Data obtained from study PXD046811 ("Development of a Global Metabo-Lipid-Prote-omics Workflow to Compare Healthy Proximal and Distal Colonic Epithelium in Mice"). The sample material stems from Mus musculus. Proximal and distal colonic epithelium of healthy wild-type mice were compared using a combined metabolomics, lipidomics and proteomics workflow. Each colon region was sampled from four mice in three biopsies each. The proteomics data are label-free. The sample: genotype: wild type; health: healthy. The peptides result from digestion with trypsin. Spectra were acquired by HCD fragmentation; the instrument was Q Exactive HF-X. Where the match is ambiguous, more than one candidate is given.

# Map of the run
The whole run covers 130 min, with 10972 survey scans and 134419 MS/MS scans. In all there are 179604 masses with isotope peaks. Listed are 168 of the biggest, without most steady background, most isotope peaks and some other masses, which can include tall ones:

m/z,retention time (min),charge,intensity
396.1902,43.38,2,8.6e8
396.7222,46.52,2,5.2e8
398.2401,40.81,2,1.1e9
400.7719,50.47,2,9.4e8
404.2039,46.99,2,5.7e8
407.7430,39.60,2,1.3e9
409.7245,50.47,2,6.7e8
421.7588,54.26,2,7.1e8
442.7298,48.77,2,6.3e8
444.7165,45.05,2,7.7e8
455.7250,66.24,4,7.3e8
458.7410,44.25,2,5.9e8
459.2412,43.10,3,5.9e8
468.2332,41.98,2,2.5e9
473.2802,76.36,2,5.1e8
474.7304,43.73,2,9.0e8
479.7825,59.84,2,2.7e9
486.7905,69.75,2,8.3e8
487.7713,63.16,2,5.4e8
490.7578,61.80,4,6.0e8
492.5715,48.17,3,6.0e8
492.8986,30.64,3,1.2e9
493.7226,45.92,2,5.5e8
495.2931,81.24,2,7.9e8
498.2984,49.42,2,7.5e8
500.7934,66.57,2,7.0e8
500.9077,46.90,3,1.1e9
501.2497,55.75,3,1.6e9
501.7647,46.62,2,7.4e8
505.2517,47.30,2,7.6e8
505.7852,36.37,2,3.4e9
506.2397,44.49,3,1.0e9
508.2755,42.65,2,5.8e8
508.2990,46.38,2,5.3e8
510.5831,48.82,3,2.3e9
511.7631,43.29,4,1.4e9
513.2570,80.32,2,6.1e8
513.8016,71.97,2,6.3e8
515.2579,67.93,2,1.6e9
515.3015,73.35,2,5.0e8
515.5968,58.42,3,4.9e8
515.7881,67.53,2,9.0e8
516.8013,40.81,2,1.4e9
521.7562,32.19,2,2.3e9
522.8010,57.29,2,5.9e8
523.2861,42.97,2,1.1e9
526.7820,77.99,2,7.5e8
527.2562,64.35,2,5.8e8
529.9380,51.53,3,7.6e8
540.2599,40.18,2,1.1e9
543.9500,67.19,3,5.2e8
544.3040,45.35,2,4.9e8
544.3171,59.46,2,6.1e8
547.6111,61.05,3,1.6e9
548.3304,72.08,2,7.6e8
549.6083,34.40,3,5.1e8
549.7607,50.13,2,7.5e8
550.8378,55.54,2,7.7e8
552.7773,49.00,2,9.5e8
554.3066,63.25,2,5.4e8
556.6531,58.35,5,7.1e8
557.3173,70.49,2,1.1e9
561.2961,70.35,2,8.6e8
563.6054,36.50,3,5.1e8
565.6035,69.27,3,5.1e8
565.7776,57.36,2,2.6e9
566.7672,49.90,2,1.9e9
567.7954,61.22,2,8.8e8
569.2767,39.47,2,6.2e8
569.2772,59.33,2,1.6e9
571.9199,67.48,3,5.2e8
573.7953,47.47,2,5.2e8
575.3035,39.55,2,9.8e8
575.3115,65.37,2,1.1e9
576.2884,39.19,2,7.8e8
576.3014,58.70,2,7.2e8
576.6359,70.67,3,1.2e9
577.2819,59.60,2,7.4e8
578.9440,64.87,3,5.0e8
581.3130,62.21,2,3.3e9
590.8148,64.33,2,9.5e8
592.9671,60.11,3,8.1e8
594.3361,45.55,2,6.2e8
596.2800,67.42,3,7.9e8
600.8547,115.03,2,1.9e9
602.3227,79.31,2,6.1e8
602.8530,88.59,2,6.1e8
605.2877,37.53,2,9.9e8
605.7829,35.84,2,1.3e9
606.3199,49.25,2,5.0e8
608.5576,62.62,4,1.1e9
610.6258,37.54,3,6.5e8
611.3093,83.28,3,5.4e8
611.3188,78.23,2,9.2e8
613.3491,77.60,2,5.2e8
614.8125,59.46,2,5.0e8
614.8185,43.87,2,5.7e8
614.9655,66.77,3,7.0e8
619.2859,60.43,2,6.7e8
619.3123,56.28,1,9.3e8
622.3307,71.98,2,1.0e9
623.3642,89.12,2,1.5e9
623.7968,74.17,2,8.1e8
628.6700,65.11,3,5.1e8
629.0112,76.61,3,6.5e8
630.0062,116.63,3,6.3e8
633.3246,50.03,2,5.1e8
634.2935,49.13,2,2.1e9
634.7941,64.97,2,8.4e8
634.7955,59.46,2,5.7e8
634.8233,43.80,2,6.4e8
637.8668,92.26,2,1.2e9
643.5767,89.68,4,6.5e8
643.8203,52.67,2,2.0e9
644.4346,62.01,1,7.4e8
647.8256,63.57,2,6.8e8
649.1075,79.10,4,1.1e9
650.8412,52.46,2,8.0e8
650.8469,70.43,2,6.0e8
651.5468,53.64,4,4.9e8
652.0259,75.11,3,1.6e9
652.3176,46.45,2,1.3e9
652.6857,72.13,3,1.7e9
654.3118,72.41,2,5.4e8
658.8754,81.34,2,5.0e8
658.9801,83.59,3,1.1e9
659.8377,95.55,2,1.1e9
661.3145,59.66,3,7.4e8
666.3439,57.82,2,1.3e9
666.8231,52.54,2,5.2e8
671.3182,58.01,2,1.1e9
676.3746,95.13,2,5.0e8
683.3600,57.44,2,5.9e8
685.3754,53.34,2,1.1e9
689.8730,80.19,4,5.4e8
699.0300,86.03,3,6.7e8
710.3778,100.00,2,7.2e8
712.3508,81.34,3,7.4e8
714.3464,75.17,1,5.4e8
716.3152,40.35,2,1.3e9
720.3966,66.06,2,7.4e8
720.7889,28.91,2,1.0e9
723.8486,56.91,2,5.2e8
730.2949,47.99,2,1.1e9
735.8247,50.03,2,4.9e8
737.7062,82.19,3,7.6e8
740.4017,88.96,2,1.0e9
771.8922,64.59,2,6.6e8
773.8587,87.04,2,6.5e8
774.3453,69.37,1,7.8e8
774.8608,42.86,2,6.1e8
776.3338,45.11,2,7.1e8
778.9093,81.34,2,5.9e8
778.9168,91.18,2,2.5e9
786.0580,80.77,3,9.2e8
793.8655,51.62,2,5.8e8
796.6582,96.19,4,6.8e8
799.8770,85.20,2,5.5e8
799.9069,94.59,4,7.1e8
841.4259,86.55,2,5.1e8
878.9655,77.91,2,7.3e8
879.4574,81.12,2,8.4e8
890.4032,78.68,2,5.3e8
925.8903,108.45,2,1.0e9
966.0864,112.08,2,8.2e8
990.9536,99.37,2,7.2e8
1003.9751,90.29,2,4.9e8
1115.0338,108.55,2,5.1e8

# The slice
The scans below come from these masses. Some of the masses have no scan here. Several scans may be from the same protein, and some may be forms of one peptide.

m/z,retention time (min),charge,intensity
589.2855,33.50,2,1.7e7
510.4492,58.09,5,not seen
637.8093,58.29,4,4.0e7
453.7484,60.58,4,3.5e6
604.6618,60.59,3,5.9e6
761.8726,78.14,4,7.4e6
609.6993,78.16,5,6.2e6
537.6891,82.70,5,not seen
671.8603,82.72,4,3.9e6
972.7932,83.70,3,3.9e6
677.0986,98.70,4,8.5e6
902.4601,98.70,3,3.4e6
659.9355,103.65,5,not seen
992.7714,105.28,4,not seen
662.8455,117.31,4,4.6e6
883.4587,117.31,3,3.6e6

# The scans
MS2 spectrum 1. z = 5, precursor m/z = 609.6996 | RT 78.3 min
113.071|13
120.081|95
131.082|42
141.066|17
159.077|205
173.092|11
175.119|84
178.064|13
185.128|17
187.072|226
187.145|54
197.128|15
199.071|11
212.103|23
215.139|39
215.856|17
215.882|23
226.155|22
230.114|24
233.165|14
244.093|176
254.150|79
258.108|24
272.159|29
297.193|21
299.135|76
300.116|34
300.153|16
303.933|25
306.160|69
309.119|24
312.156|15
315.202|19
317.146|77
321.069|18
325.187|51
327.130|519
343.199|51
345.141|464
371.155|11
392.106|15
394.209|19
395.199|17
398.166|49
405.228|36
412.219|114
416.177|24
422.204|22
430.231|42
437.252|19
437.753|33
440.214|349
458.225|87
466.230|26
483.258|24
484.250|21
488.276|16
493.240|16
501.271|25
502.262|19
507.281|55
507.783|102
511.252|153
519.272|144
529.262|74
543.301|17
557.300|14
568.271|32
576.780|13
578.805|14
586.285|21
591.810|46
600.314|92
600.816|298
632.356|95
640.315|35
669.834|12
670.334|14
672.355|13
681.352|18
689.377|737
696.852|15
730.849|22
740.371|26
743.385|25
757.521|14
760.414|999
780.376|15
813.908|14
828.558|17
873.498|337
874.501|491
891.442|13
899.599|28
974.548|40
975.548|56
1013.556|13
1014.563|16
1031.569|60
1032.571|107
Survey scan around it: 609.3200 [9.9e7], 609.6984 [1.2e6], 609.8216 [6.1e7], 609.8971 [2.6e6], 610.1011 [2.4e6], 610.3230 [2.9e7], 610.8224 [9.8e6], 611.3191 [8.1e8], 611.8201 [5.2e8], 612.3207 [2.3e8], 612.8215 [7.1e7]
Suggested sequence: FLEEAKNHYQAEVFSVNFAESEEAKK (prob. 60%); or other (prob. 40%)
Protein: Alpha-1-antitrypsin 1-2 (Serpina1b, P22599) (or a close relative), if the peptide is right
Assigned peaks: 511.252 y9-NH3^2, 120.081 imm F, 568.271 y10-NH3^2, 730.849 b12^2, 780.376 b13^2, 233.165 a2, 670.334 y12^2+i, 576.780 y10^2, 891.442 y8, 669.834 y12^2

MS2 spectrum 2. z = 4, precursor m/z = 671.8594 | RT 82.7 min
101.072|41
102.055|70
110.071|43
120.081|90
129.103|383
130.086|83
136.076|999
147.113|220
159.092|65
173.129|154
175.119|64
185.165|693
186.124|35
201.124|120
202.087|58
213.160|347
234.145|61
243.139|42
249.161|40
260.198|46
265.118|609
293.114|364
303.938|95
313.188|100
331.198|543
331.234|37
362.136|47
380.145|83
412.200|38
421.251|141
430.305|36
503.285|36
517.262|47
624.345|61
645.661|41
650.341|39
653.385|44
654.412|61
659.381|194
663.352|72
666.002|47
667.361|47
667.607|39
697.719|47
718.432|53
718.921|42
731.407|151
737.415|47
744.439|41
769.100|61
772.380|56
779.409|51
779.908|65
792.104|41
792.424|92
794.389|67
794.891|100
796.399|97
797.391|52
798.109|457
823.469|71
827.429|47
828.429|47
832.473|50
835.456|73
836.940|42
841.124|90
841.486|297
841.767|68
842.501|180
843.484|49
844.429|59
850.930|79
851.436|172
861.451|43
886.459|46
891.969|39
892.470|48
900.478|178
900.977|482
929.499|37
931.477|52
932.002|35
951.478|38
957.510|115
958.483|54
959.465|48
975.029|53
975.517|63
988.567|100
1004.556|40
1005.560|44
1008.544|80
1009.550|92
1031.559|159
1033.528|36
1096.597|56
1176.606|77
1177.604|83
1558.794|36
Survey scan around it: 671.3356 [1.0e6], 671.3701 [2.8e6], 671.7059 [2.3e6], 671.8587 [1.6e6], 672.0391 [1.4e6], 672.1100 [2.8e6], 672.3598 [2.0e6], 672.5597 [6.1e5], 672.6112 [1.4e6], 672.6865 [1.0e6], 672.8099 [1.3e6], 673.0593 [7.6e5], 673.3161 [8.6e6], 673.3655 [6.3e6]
Suggested sequence: YESLTDPSKLDSGKELHINLIPSK (prob. 90%)
Protein: Heat shock protein HSP 90-alpha (Hsp90aa1, P07901)
Assigned peaks: 136.076 imm Y, 265.118 a2, 331.198 y3, 798.109 y22^3, 129.103 y1-H2O, 293.114 b2, 147.113 y1, 659.381 y18^3, 173.129 int SL-CO, 731.407 y20^3, 201.124 int SL, 988.567 y18^2, 313.188 y3-H2O, 841.124 y23^3, 130.086 y1-NH3, 380.145 b3, 823.469 y15-H2O^2, 102.055 imm E, 234.145 y2, 769.100 y21^3, 1096.597 y20^2, 832.473 y15^2, 362.136 b3-H2O, 697.719 y19^3, 667.361 precursor-H2O^4, 110.071 imm H, 667.607 precursor-NH3^4, 186.124 int GK

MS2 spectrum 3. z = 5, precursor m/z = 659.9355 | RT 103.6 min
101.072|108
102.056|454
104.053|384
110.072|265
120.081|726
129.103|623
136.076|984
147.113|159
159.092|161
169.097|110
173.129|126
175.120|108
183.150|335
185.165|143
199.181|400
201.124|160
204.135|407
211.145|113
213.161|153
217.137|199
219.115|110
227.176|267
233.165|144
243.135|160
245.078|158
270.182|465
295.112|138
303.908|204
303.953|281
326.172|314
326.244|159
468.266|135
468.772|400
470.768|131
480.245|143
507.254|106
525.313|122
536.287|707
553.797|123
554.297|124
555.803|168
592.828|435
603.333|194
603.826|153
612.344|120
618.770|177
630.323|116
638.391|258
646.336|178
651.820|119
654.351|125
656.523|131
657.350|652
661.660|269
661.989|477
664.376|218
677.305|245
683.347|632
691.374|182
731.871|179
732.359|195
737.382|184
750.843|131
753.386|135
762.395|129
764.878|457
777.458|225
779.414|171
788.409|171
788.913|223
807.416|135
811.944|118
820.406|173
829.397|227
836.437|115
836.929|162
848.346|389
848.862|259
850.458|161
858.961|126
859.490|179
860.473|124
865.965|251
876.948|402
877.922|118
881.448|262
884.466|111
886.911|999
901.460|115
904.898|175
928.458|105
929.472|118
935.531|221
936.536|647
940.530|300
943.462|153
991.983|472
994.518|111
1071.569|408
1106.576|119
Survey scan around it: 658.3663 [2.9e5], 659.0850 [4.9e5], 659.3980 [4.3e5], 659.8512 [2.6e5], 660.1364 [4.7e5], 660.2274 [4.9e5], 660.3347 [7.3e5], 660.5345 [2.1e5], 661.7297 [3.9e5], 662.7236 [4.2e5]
Suggested sequence: KHGLEVIYMIEPIDEYC[Carbamidomethyl]VQQLKEFEGK (prob. 99%)
Protein: Heat shock protein HSP 90-alpha (Hsp90aa1, P07901)
Assigned peaks: 886.911 y14^2, 136.076 imm Y, 120.081 imm F, 536.287 b9^2, 657.350 b11^2, 683.347 y11^2, 129.103 y1-H2O, 661.989 y16^3+i, 991.983 y16^2, 764.878 y12^2, 102.056 imm E, 592.828 b10^2, 1071.569 b9, 204.135 y2, 104.053 imm M, 183.150 int PI-CO, 326.172 int PID, 940.530 b8, 661.660 y16^3, 110.072 imm H, 829.397 y13^2, 777.458 b7, 664.376 b6, 603.333 y10^2, 737.382 y6, 820.406 y13-H2O^2, 850.458 y7, 243.135 int LE, 147.113 y1, 245.078 int DE, 943.462 y15^2, 213.161 int VI, 480.245 y4, 185.165 int VI-CO, 295.112 int YM, 470.768 b8^2, 656.523 precursor-NH3^5, 554.297 y9^2+i, 553.797 y9^2, 1106.576 y9, 877.922 y14-H2O^2, 211.145 int PI, 884.466 b15^2, 101.072 imm Q

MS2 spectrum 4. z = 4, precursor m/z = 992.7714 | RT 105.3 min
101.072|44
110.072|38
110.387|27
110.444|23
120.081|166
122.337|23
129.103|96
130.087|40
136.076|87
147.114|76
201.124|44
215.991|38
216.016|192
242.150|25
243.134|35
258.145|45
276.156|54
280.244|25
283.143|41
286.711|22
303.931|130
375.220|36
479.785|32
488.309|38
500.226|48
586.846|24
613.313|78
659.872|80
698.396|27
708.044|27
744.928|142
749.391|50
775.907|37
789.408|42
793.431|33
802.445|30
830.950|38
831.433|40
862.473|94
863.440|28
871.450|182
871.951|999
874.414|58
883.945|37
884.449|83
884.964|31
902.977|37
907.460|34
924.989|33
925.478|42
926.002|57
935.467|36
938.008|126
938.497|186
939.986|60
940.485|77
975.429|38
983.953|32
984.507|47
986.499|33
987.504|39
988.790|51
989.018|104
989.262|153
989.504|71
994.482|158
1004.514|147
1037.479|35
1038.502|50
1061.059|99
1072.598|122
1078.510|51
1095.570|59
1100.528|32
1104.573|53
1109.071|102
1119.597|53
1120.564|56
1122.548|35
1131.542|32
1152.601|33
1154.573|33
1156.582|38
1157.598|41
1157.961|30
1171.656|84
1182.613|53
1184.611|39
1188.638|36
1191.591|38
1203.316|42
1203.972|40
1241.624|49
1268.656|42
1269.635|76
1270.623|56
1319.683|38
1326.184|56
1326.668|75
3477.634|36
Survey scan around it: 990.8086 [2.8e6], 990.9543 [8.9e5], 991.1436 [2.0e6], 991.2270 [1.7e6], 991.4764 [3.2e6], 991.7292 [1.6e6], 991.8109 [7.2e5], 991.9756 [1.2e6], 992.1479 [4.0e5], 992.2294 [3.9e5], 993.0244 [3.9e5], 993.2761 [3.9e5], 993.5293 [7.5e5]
Suggested sequence: SFQHLLQTLNRPDSELQLSTGNGLFVNNDLKLVEK (prob. 90%)
Protein: Alpha-1-antitrypsin 1-2 (Serpina1b, P22599) (or a close relative)
Assigned peaks: 120.081 imm F, 1004.514 b17^2, 744.928 y13^2, 1072.598 y9, 1061.059 b18^2, 129.103 y1-H2O, 1171.656 y10, 659.872 y11^2, 613.313 b5, 940.485 b16^2, 147.114 y1, 1095.570 b19-H2O^2, 276.156 y2, 1182.613 b10, 1104.573 b19^2, 500.226 b4, 258.145 y2-H2O, 101.072 imm Q, 789.408 b21^3, 130.087 y1-NH3, 488.309 y4, 110.072 imm H, 775.907 b13^2, 883.945 b15^2, 375.220 y3, 793.431 y14-NH3^2, 479.785 y8^2

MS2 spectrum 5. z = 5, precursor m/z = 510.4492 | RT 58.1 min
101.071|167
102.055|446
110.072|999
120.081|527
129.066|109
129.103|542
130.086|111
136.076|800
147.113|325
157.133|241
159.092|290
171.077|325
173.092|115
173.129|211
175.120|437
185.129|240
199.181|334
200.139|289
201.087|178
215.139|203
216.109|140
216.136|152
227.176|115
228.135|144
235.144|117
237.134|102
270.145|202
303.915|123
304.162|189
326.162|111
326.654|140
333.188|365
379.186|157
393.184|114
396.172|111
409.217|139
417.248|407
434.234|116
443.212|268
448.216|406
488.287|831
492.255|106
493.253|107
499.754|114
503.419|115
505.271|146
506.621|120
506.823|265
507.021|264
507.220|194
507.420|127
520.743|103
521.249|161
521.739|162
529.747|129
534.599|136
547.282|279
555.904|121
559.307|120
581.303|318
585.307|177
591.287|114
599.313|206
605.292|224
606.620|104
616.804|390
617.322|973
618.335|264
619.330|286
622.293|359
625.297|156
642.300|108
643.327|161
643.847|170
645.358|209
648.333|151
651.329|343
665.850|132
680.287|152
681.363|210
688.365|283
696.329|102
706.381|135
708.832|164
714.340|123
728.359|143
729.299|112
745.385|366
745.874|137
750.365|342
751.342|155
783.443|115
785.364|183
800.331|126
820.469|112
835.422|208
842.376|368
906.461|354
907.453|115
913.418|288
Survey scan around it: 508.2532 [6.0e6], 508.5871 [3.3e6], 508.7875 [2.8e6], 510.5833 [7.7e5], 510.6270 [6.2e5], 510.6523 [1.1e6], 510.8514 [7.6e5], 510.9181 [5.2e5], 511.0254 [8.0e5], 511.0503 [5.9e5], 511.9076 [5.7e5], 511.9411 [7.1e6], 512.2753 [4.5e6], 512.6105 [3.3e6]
Suggested sequence: KPFDPENTEEAEFHVDKSTTVK (prob. 60%); or other (prob. 40%)
Protein: Alpha-1-antitrypsin 1-2 (Serpina1b, P22599), if the peptide is right
Assigned peaks: 110.072 imm H, 129.103 y1-H2O, 120.081 imm F, 102.055 imm E, 147.113 y1, 681.363 y12^2, 585.307 b5, 745.874 y13^2, 529.747 b9^2, 714.340 b6, 130.086 y1-NH3, 520.743 b9-H2O^2, 696.329 b6-H2O

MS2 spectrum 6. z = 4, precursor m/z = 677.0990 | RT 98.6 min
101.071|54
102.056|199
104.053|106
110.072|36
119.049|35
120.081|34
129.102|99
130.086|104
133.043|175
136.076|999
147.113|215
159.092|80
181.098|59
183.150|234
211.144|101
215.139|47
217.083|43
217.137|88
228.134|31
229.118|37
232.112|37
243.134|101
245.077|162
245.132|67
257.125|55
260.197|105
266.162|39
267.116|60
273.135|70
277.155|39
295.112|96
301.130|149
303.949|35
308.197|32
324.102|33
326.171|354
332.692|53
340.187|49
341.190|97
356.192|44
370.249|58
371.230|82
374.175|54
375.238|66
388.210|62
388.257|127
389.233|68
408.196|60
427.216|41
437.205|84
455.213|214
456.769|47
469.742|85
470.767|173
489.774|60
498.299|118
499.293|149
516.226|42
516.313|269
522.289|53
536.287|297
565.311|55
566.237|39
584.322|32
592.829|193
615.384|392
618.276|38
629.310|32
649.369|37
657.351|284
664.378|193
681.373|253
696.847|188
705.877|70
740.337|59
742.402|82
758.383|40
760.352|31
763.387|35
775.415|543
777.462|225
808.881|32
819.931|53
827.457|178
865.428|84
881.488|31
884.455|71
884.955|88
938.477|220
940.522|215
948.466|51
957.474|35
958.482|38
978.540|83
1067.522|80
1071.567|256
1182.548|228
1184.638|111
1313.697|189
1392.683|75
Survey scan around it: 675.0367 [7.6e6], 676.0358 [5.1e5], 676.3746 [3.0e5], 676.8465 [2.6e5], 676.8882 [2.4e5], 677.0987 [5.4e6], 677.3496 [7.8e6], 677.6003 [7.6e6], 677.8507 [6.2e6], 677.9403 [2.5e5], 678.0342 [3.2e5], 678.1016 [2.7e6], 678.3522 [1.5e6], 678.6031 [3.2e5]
Relative to scan 3, this peptide measures about 590.27 Da lighter. The peaks in common include that scan's b8, b8^2, b9, b9^2, b10^2, b11^2, b15^2 and y1. Shifted by that mass, divided by the ion's charge: that scan's y9 to 516.313 (y4 here), y10^2 to 308.197 (y5^2 here), y11^2 to 388.210 (y6^2 here), y12^2 to 469.742 (y7^2 here), y16^2 to 696.847 (y11^2 here).
Suggested sequence: KHGLEVIYMIEPIDEYC[Carbamidomethyl]VQQLK (prob. 99%)
Protein: Heat shock protein HSP 90-alpha (Hsp90aa1, P07901)
Assigned peaks: 136.076 imm Y, 775.415 y6, 615.384 y5, 326.171 int PID, 536.287 b9^2, 657.351 b11^2, 516.313 y4, 1071.567 b9, 183.150 int PI-CO, 1182.548 y9, 777.462 b7, 938.477 y7, 940.522 b8, 147.113 y1, 455.213 int EPID, 102.056 imm E, 592.829 b10^2, 664.378 b6, 1313.697 b11, 696.847 y11^2, 133.043 imm C(cam), 470.767 b8^2, 245.077 int DE, 499.293 y4-NH3, 388.257 y3, 104.053 imm M, 260.197 y2, 130.086 y1-NH3, 243.134 int LE, 211.144 int PI, 129.102 y1-H2O, 295.112 int YM, 217.137 int MI-CO, 884.955 b15^2+i, 469.742 y7^2, 371.230 y3-NH3, 1067.522 y8, 1392.683 y11, 884.455 b15^2, 705.877 b12^2, 389.233 b7^2, 245.132 int MI, 388.210 y6^2, 408.196 int IYM, 267.116 int YM-CO, 565.311 b5, 257.125 int QQ, 374.175 int MIE, 101.071 imm Q, 819.931 b14^2, 332.692 b6^2, 340.187 int IEP, 215.139 int LE-CO, 356.192 int VQQ, 217.083 int DE-CO, 516.226 int C[Carbamidomethyl]VQQ, 758.383 y6-NH3, 266.162 b2, 277.155 int IY, 618.276 int PIDEY, 229.118 int EV, 110.072 imm H, 957.474 b16-NH3^2, 324.102 int YC[Carbamidomethyl], 308.197 y5^2, 228.134 int VQ

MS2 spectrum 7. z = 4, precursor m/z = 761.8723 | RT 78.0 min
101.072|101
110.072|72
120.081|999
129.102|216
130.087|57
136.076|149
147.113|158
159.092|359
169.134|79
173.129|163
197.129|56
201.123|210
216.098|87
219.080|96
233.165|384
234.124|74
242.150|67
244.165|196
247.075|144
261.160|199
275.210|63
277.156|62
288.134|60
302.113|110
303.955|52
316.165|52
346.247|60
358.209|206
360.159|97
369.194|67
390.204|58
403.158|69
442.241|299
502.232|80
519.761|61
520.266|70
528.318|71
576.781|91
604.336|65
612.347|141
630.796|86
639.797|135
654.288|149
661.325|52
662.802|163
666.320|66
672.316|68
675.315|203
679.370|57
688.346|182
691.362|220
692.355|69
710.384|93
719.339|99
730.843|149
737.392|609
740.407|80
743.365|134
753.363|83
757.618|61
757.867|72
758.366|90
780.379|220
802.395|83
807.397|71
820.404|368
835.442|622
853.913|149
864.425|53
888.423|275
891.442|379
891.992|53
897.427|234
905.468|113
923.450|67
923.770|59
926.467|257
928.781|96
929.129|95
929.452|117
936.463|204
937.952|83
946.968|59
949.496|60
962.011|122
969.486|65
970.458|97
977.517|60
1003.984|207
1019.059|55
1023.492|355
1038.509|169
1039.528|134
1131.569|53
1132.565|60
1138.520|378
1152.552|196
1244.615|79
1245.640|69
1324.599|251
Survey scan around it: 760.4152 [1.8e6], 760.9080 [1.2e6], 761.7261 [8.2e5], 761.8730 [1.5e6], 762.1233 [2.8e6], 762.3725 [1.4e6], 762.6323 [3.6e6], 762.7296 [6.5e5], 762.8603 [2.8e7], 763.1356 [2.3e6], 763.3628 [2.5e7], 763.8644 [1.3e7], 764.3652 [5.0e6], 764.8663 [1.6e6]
Suggested sequence: FLEEAKNHYQAEVFSVNFAESEEAKK (prob. 99%)
Protein: Alpha-1-antitrypsin 1-2 (Serpina1b, P22599) (or a close relative)
Assigned peaks: 120.081 imm F, 233.165 a2, 891.442 y8, 820.404 y7, 888.423 b15-H2O^2, 897.427 b15^2, 691.362 y6, 780.379 b13^2, 129.102 y1-H2O, 1003.984 b17^2, 261.160 b2, 1152.552 y10, 1038.509 y9, 147.113 y1, 853.913 b14^2, 136.076 imm Y, 730.843 b12^2, 743.365 y13^2, 101.072 imm Q, 928.781 y24^3, 576.781 y10^2, 630.796 b10^2, 937.952 b16-H2O^2, 802.395 y7-H2O, 757.867 precursor-NH3^4+i, 110.072 imm H, 520.266 y9^2+i, 666.320 b11^2, 969.486 b8, 604.336 y5, 275.210 y2, 757.618 precursor-NH3^4, 519.761 y9^2, 346.247 y3, 946.968 b16^2, 390.204 b3, 130.087 y1-NH3, 661.325 y12-NH3^2
Looks chimeric with: VTWDSTFC[Carbamidomethyl]AVNPK [z=2] - 201.123 b2, 244.165 y2, 358.209 y3, 502.232 b4, 528.318 y5, 688.346 y6, 936.463 y8, 1023.492 y9, 1138.520 y10, 1324.599 y11

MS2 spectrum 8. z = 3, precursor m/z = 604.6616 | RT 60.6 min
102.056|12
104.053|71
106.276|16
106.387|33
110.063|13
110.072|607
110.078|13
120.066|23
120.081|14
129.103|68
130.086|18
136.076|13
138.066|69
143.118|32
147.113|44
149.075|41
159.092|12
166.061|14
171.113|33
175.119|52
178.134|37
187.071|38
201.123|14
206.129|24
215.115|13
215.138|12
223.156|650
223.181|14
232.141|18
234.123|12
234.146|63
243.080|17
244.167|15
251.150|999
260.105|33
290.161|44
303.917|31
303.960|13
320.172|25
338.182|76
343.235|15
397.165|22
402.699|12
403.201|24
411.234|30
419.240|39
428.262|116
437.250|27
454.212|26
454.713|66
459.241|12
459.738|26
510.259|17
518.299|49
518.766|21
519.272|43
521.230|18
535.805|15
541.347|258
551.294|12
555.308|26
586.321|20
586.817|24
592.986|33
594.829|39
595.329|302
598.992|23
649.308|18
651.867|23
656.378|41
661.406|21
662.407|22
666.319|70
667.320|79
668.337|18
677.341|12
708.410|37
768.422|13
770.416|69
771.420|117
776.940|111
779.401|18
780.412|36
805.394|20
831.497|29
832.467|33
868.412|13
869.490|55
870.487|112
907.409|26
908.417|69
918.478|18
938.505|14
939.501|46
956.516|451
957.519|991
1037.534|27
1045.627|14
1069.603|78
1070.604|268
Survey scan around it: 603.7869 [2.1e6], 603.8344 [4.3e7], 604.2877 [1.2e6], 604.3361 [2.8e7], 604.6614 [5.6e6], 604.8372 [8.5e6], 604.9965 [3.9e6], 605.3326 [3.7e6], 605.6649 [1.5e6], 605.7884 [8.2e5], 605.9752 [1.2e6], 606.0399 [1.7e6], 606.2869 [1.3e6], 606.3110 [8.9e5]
Suggested sequence: MQHLEQTLNKELISK (prob. 99%)
Protein: Alpha-1-antitrypsin 1-2 (Serpina1b, P22599) (or a close relative)
Assigned peaks: 110.072 imm H, 776.940 y13^2, 104.053 imm M, 129.103 y1-H2O, 234.146 y2, 518.299 y13^3, 147.113 y1, 708.410 y12^2, 260.105 b2, 831.497 y7, 651.867 y11^2, 598.992 precursor-NH3^3, 397.165 b3, 130.086 y1-NH3, 243.080 b2-NH3, 1045.627 y9, 768.422 y13-NH3^2, 102.056 imm E

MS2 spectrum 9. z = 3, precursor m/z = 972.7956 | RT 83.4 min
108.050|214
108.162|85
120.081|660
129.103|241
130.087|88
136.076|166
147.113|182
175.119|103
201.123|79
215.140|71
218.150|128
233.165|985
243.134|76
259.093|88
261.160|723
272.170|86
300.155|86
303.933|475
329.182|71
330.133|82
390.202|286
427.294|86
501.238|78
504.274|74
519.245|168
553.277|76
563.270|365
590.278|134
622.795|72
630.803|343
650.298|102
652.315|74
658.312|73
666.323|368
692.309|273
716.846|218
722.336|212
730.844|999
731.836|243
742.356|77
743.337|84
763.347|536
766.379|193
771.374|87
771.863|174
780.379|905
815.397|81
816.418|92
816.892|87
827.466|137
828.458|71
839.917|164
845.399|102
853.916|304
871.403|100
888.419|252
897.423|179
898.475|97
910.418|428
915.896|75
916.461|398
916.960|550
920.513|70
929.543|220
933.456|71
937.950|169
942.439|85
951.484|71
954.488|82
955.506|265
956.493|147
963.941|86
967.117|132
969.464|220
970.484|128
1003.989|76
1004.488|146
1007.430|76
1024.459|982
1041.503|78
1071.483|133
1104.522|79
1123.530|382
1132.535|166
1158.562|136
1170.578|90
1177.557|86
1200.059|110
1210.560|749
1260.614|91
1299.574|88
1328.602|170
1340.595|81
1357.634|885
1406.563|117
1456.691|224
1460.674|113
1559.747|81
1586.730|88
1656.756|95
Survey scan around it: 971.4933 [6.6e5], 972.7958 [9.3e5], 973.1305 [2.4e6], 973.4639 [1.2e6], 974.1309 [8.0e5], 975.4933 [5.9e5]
Against scan 7, this peptide measures about 128.10 Da lighter. Shared peaks include that scan's b10^2, b11^2, b12^2, b13^2, b14^2, b15^2, b17^2 and y1. Shifted by that mass: that scan's y3 to 218.150 (y2 here), y6 to 563.270 (y5 here), y7 to 692.309 (y6 here), y8 to 763.347 (y7 here), y9 to 910.418 (y8 here).
Suggested sequence: FLEEAKNHYQAEVFSVNFAESEEAK (prob. 99%)
Protein: Alpha-1-antitrypsin 1-2 (Serpina1b, P22599) (or a close relative)
Assigned peaks: 730.844 b12^2, 233.165 a2, 1024.459 y9, 780.379 b13^2, 1357.634 y12, 1210.560 y11, 261.160 b2, 120.081 imm F, 763.347 y7, 910.418 y8, 1123.530 y10, 666.323 b11^2, 563.270 y5, 630.803 b10^2, 853.916 b14^2, 390.202 b3, 692.309 y6, 888.419 b15-H2O^2, 129.103 y1-H2O, 1456.691 y13, 722.336 b12-NH3^2, 147.113 y1, 897.423 b15^2, 771.863 b13-NH3^2, 1328.602 y23^2, 937.950 b16-H2O^2, 519.245 b4, 1132.535 b9, 136.076 imm Y, 1004.488 b17^2+i, 590.278 b5, 967.117 precursor-NH3^3, 218.150 y2, 1460.674 b12, 845.399 b14-NH3^2, 1656.756 y15, 1260.614 b10, 259.093 int EE, 130.087 y1-NH3, 771.374 b13-H2O^2, 1177.557 b20^2, 300.155 int AEV, 815.397 b7-NH3, 1340.595 y12-NH3, 1559.747 b13, 1104.522 b19-NH3^2, 201.123 y2-NH3, 501.238 b4-H2O, 1007.430 y9-NH3, 1003.989 b17^2, 243.134 int LE, 215.140 int LE-CO, 329.182 y3-H2O

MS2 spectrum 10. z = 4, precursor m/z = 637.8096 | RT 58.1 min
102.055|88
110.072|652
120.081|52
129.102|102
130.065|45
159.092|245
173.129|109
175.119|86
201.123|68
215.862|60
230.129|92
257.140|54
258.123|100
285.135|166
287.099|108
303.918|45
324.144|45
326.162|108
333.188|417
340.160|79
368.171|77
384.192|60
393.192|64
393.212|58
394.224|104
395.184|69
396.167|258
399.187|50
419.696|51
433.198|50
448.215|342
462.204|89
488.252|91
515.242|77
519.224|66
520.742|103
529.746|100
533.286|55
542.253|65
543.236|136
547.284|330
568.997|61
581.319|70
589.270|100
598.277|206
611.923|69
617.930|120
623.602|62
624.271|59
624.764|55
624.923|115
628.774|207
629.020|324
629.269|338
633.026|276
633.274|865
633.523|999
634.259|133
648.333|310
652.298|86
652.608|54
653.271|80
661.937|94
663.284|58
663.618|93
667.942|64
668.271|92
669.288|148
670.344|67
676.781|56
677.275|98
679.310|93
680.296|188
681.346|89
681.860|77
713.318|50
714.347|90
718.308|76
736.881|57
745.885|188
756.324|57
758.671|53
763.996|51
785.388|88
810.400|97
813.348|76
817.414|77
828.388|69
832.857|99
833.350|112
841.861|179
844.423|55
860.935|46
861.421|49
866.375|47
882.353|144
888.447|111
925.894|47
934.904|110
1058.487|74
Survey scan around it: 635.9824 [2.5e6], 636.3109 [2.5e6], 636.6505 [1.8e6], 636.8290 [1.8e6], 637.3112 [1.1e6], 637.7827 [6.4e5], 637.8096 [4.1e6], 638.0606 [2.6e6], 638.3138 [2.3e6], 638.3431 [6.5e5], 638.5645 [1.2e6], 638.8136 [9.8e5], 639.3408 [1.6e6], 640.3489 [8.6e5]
Suggested sequence: KPFDPENTEEAEFHVDKSTTVK (prob. 90%)
Protein: Alpha-1-antitrypsin 1-2 (Serpina1b, P22599)
Assigned peaks: 110.072 imm H, 629.269 b16^3, 745.885 y13^2, 934.904 b16-NH3^2, 520.742 b9-H2O^2, 129.102 y1-H2O, 529.746 b9^2, 810.400 y14^2, 488.252 b4, 714.347 b6, 681.346 y12^2, 102.055 imm E, 1058.487 b9, 581.319 y10^2, 828.388 b7, 736.881 y13-H2O^2, 120.081 imm F, 860.935 y15^2
Looks chimeric with: GNDVAFHFNPR [z=2] - 175.119 y1, 287.099 b3, 533.286 y4, 670.344 y5, 817.414 y6, 888.447 y7

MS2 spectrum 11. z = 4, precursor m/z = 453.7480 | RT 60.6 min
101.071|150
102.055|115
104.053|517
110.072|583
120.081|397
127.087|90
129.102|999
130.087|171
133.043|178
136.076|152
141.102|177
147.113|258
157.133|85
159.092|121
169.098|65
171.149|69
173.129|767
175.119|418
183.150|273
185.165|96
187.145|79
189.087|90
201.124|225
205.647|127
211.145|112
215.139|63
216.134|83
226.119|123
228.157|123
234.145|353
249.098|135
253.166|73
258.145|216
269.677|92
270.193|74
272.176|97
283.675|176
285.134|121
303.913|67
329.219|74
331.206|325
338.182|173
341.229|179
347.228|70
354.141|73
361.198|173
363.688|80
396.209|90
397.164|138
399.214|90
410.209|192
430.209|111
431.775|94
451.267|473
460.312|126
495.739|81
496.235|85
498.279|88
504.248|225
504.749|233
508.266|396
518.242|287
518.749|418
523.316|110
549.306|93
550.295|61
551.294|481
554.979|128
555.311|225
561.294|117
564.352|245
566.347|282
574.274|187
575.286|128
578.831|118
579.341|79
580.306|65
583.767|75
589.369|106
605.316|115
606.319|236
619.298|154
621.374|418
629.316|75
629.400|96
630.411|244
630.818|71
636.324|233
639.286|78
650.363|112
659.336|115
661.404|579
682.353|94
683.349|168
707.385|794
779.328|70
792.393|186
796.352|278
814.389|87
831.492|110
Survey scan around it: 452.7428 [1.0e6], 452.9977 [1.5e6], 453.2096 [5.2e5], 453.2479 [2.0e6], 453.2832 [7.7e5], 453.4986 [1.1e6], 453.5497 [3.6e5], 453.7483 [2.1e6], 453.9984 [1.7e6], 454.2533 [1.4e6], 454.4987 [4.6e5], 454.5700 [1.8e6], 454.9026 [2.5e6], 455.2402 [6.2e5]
Same neutral mass as scan 8, at another charge and at about the same time. Recurring here: scan 8's b3, y1, y2 and y7.
Suggested sequence: MQHLEQTLNKELISK (prob. 90%)
Protein: Alpha-1-antitrypsin 1-2 (Serpina1b, P22599) (or a close relative)
Assigned peaks: 129.102 y1-H2O, 110.072 imm H, 104.053 imm M, 234.145 y2, 147.113 y1, 130.087 y1-NH3, 101.071 imm Q, 397.164 b3, 460.312 y4, 578.831 y10-NH3^2, 102.055 imm E, 831.492 y7, 523.316 y9^2, 216.134 y2-H2O, 639.286 b5, 329.219 y3-H2O, 347.228 y3
Looks chimeric with: SEHKLSTDHIPILYR [z=4] - 175.119 y1, 338.182 y2, 354.141 b3, 451.267 y3, 564.352 y4, 661.404 y5, 682.353 b6

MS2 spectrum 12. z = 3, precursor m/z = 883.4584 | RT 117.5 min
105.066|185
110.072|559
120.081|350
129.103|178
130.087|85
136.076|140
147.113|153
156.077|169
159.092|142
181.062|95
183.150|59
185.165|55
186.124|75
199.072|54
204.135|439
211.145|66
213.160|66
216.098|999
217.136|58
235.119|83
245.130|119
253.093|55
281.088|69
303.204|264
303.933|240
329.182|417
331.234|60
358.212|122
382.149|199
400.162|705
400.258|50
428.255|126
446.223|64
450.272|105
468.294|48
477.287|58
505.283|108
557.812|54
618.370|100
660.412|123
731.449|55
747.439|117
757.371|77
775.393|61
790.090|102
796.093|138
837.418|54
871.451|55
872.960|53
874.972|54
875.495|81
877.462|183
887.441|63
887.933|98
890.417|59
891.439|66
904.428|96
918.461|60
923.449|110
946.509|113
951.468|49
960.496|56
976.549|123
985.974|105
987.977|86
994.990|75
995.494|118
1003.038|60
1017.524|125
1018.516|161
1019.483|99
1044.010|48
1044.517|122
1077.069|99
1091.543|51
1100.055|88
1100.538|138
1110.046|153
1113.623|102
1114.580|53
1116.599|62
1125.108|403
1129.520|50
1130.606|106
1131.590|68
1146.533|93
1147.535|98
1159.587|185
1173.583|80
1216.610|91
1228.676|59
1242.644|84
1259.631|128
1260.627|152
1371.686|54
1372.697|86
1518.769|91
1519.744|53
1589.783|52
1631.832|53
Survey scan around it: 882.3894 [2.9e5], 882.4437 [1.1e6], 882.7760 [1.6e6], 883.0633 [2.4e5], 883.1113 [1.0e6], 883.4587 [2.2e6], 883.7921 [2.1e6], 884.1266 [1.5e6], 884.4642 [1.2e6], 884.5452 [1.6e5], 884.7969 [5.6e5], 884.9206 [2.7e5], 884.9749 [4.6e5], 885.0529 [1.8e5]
Suggested sequence: FDHPFLFIIFEEHTQSPIFVGK (prob. 50%); or FDHPFLFIIFEEHTQSPLFVGK (prob. 50%)
Protein: Alpha-1-antitrypsin 1-2 (Serpina1b, P22599) (or a close relative)
Assigned peaks (top candidate): 400.162 b3, 110.072 imm H, 204.135 y2, 1125.108 y19^2, 120.081 imm F, 303.204 y3, 382.149 b3-H2O, 877.462 precursor-H2O^3, 129.103 y1-H2O, 147.113 y1, 796.093 y20^3, 1017.524 b8, 660.412 y6, 976.549 y9, 358.212 int PFL, 245.130 int PF, 995.494 b16^2+i, 747.439 y7, 946.509 y16^2, 505.283 int PFLF, 1130.606 b9, 450.272 y4, 985.974 b16-H2O^2, 1113.623 y10, 618.370 int PFLFI, 904.428 b7, 1518.769 y13, 1100.055 b18^2, 1372.697 y12+i, 130.087 y1-NH3, 1242.644 y11, 235.119 int HP, 875.495 y8, 1173.583 b19^2, 757.371 b6, 186.124 y2-H2O, 994.990 b16^2, 211.145 int PI, 887.441 b14^2, 1116.599 y19-NH3^2, 1003.038 y17^2, 183.150 int PI-CO, 217.136 int PF-CO, 731.449 int PFLFII, 253.093 int DH, 1371.686 y12, 872.960 y15^2, 1631.832 y14, 1091.543 b18-NH3^2, 951.468 b15^2
Looks chimeric with: SQIVMLEASAENILQQDFC[Carbamidomethyl]HAIK [z=3] - 216.098 b2, 329.182 b3, 331.234 y3, 428.255 b4, 468.294 y4, 775.393 y6, 890.417 y7, 1146.533 y9, 1259.631 y10

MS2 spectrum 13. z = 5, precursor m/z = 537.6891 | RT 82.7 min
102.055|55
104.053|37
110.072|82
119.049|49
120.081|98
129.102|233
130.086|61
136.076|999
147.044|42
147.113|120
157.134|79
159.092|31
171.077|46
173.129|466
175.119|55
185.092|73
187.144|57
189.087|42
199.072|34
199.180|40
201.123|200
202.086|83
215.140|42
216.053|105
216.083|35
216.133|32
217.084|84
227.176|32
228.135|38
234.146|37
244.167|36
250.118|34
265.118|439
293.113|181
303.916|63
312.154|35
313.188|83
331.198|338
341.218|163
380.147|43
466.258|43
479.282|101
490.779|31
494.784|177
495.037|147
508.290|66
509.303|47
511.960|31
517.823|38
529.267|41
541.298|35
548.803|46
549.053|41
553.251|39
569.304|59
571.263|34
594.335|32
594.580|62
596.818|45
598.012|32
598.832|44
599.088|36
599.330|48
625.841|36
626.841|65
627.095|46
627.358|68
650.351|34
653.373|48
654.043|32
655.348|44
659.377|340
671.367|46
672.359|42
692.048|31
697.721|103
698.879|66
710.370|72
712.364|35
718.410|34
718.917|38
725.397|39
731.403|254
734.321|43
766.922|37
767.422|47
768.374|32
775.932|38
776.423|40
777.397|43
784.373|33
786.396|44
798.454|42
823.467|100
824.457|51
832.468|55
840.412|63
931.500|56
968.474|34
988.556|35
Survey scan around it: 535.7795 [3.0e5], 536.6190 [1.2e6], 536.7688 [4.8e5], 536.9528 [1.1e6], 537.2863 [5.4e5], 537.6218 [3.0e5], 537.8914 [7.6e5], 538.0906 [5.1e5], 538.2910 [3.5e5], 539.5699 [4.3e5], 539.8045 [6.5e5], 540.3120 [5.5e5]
The same neutral mass as scan 2, at another charge and at about the same time. The peaks in common include that scan's y1, y2, y3, y15^2, y18^2, y18^3, y19^3 and y20^3.
Suggested sequence: YESLTDPSKLDSGKELHINLIPSK (prob. 99%)
Protein: Heat shock protein HSP 90-alpha (Hsp90aa1, P07901)
Assigned peaks: 136.076 imm Y, 173.129 int SL-CO, 265.118 a2, 659.377 y18^3, 331.198 y3, 731.403 y20^3, 129.102 y1-H2O, 201.123 int SL, 293.113 b2, 341.218 int INL, 147.113 y1, 697.721 y19^3, 479.282 y13^3, 823.467 y15-H2O^2, 217.084 int ES, 313.188 y3-H2O, 110.072 imm H, 185.092 int PS, 508.290 int KELH, 130.086 y1-NH3, 187.144 int LT-CO, 832.468 y15^2, 102.055 imm E, 767.422 y14-NH3^2, 509.303 y9-NH3^2, 380.147 b3, 215.140 int LT, 189.087 int ES-CO, 199.180 int LI-CO, 228.135 int IN, 775.932 y14^2, 517.823 y9^2, 766.922 y14-H2O^2, 234.146 y2, 988.556 y18^2, 541.298 int PSKLD, 199.072 int ES-H2O, 227.176 int LI, 598.012 y16^3, 216.133 y2-H2O

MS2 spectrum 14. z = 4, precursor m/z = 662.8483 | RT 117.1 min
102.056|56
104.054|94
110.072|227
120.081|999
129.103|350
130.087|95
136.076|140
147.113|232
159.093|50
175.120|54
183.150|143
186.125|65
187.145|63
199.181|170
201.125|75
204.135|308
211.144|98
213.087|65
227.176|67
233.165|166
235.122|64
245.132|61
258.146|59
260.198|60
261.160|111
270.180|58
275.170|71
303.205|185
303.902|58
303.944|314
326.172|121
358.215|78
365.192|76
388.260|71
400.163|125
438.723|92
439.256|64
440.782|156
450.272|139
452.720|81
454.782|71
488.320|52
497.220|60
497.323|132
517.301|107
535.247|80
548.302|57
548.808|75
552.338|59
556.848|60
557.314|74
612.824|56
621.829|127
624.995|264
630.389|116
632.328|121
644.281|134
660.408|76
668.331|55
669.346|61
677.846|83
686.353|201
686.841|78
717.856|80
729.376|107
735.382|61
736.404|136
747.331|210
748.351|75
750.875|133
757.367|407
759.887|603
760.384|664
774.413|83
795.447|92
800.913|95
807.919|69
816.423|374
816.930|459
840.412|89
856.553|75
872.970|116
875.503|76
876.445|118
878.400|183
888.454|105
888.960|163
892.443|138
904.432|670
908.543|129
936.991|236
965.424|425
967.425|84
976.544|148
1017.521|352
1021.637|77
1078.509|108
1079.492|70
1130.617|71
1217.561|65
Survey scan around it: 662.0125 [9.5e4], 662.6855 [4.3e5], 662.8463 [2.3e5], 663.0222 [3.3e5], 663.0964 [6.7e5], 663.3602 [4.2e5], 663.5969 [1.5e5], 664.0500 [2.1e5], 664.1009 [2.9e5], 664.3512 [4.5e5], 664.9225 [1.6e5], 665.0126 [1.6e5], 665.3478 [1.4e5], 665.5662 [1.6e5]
Suggested sequence: FDHPFLFIIFEEHTQSPIFVGK (prob. 50%); or FDHPFLFIIFEEHTQSPLFVGK (prob. 50%)
Protein: Alpha-1-antitrypsin 1-2 (Serpina1b, P22599) (or a close relative)
Assigned peaks (top candidate): 120.081 imm F, 904.432 b7, 760.384 y13^2+i, 759.887 y13^2, 816.930 y14^2+i, 757.367 b6, 816.423 y14^2, 1017.521 b8, 129.103 y1-H2O, 204.135 y2, 147.113 y1, 110.072 imm H, 686.353 y12^2, 303.205 y3, 199.181 int II-CO, 233.165 int FL-CO, 976.544 y9, 183.150 int PI-CO, 450.272 y4, 644.281 b5, 750.875 y13-H2O^2, 621.829 y11^2, 400.163 b3, 876.445 a7, 872.970 y15^2, 261.160 int FL, 729.376 a6, 211.144 int PI, 130.087 y1-NH3, 677.846 y12-NH3^2, 452.720 b7^2, 358.215 int PFL, 660.408 y6, 875.503 y8, 548.808 y10-H2O^2+i, 557.314 y10^2, 1130.617 b9, 807.919 y14-NH3^2, 227.176 int II, 186.125 y2-H2O, 497.220 b4, 548.302 y10-H2O^2, 612.824 y11-H2O^2, 102.056 imm E

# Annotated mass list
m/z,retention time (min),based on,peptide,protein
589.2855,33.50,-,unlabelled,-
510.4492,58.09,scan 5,KPFDPENTEEAEFHVDKSTTVK (uncertain),"Serpina1b, if the peptide is right"
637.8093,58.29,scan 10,KPFDPENTEEAEFHVDKSTTVK,Serpina1b
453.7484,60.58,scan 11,MQHLEQTLNKELISK,Serpina1b (or a close relative)
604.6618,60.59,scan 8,MQHLEQTLNKELISK,Serpina1b (or a close relative)
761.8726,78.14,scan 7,FLEEAKNHYQAEVFSVNFAESEEAKK,Serpina1b (or a close relative)
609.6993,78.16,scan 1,FLEEAKNHYQAEVFSVNFAESEEAKK (uncertain),"Serpina1b (or a close relative), if the peptide is right"
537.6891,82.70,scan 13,YESLTDPSKLDSGKELHINLIPSK,Hsp90aa1
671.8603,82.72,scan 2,YESLTDPSKLDSGKELHINLIPSK,Hsp90aa1
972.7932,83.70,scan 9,FLEEAKNHYQAEVFSVNFAESEEAK,Serpina1b (or a close relative)
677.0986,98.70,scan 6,KHGLEVIYMIEPIDEYC[Carbamidomethyl]VQQLK,Hsp90aa1
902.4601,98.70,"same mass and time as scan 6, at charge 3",KHGLEVIYMIEPIDEYC[Carbamidomethyl]VQQLK,Hsp90aa1
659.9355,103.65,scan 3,KHGLEVIYMIEPIDEYC[Carbamidomethyl]VQQLKEFEGK,Hsp90aa1
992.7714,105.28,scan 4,SFQHLLQTLNRPDSELQLSTGNGLFVNNDLKLVEK,Serpina1b (or a close relative)
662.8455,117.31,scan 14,FDHPFLFIIFEEHTQSPIFVGK (I or L uncertain),Serpina1b (or a close relative)
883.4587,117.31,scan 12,FDHPFLFIIFEEHTQSPIFVGK (I or L uncertain),Serpina1b (or a close relative)

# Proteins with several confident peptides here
- Scans 2, 3, 6 and 13: 3 peptides of Heat shock protein HSP 90-alpha (Hsp90aa1, P07901). These scans cover residues 61-84 and 514-540 of its 733 residues.
- Scans 4, 7, 8, 9, 10, 11, 12 and 14: 6 peptides of Alpha-1-antitrypsin 1-2 (Serpina1b, P22599). These scans cover residues 113-173, 214-235, 278-292 and 385-406 of its 413 residues. 5 of the peptides could also come from a close relative. Scans 1 and 5 may belong here too.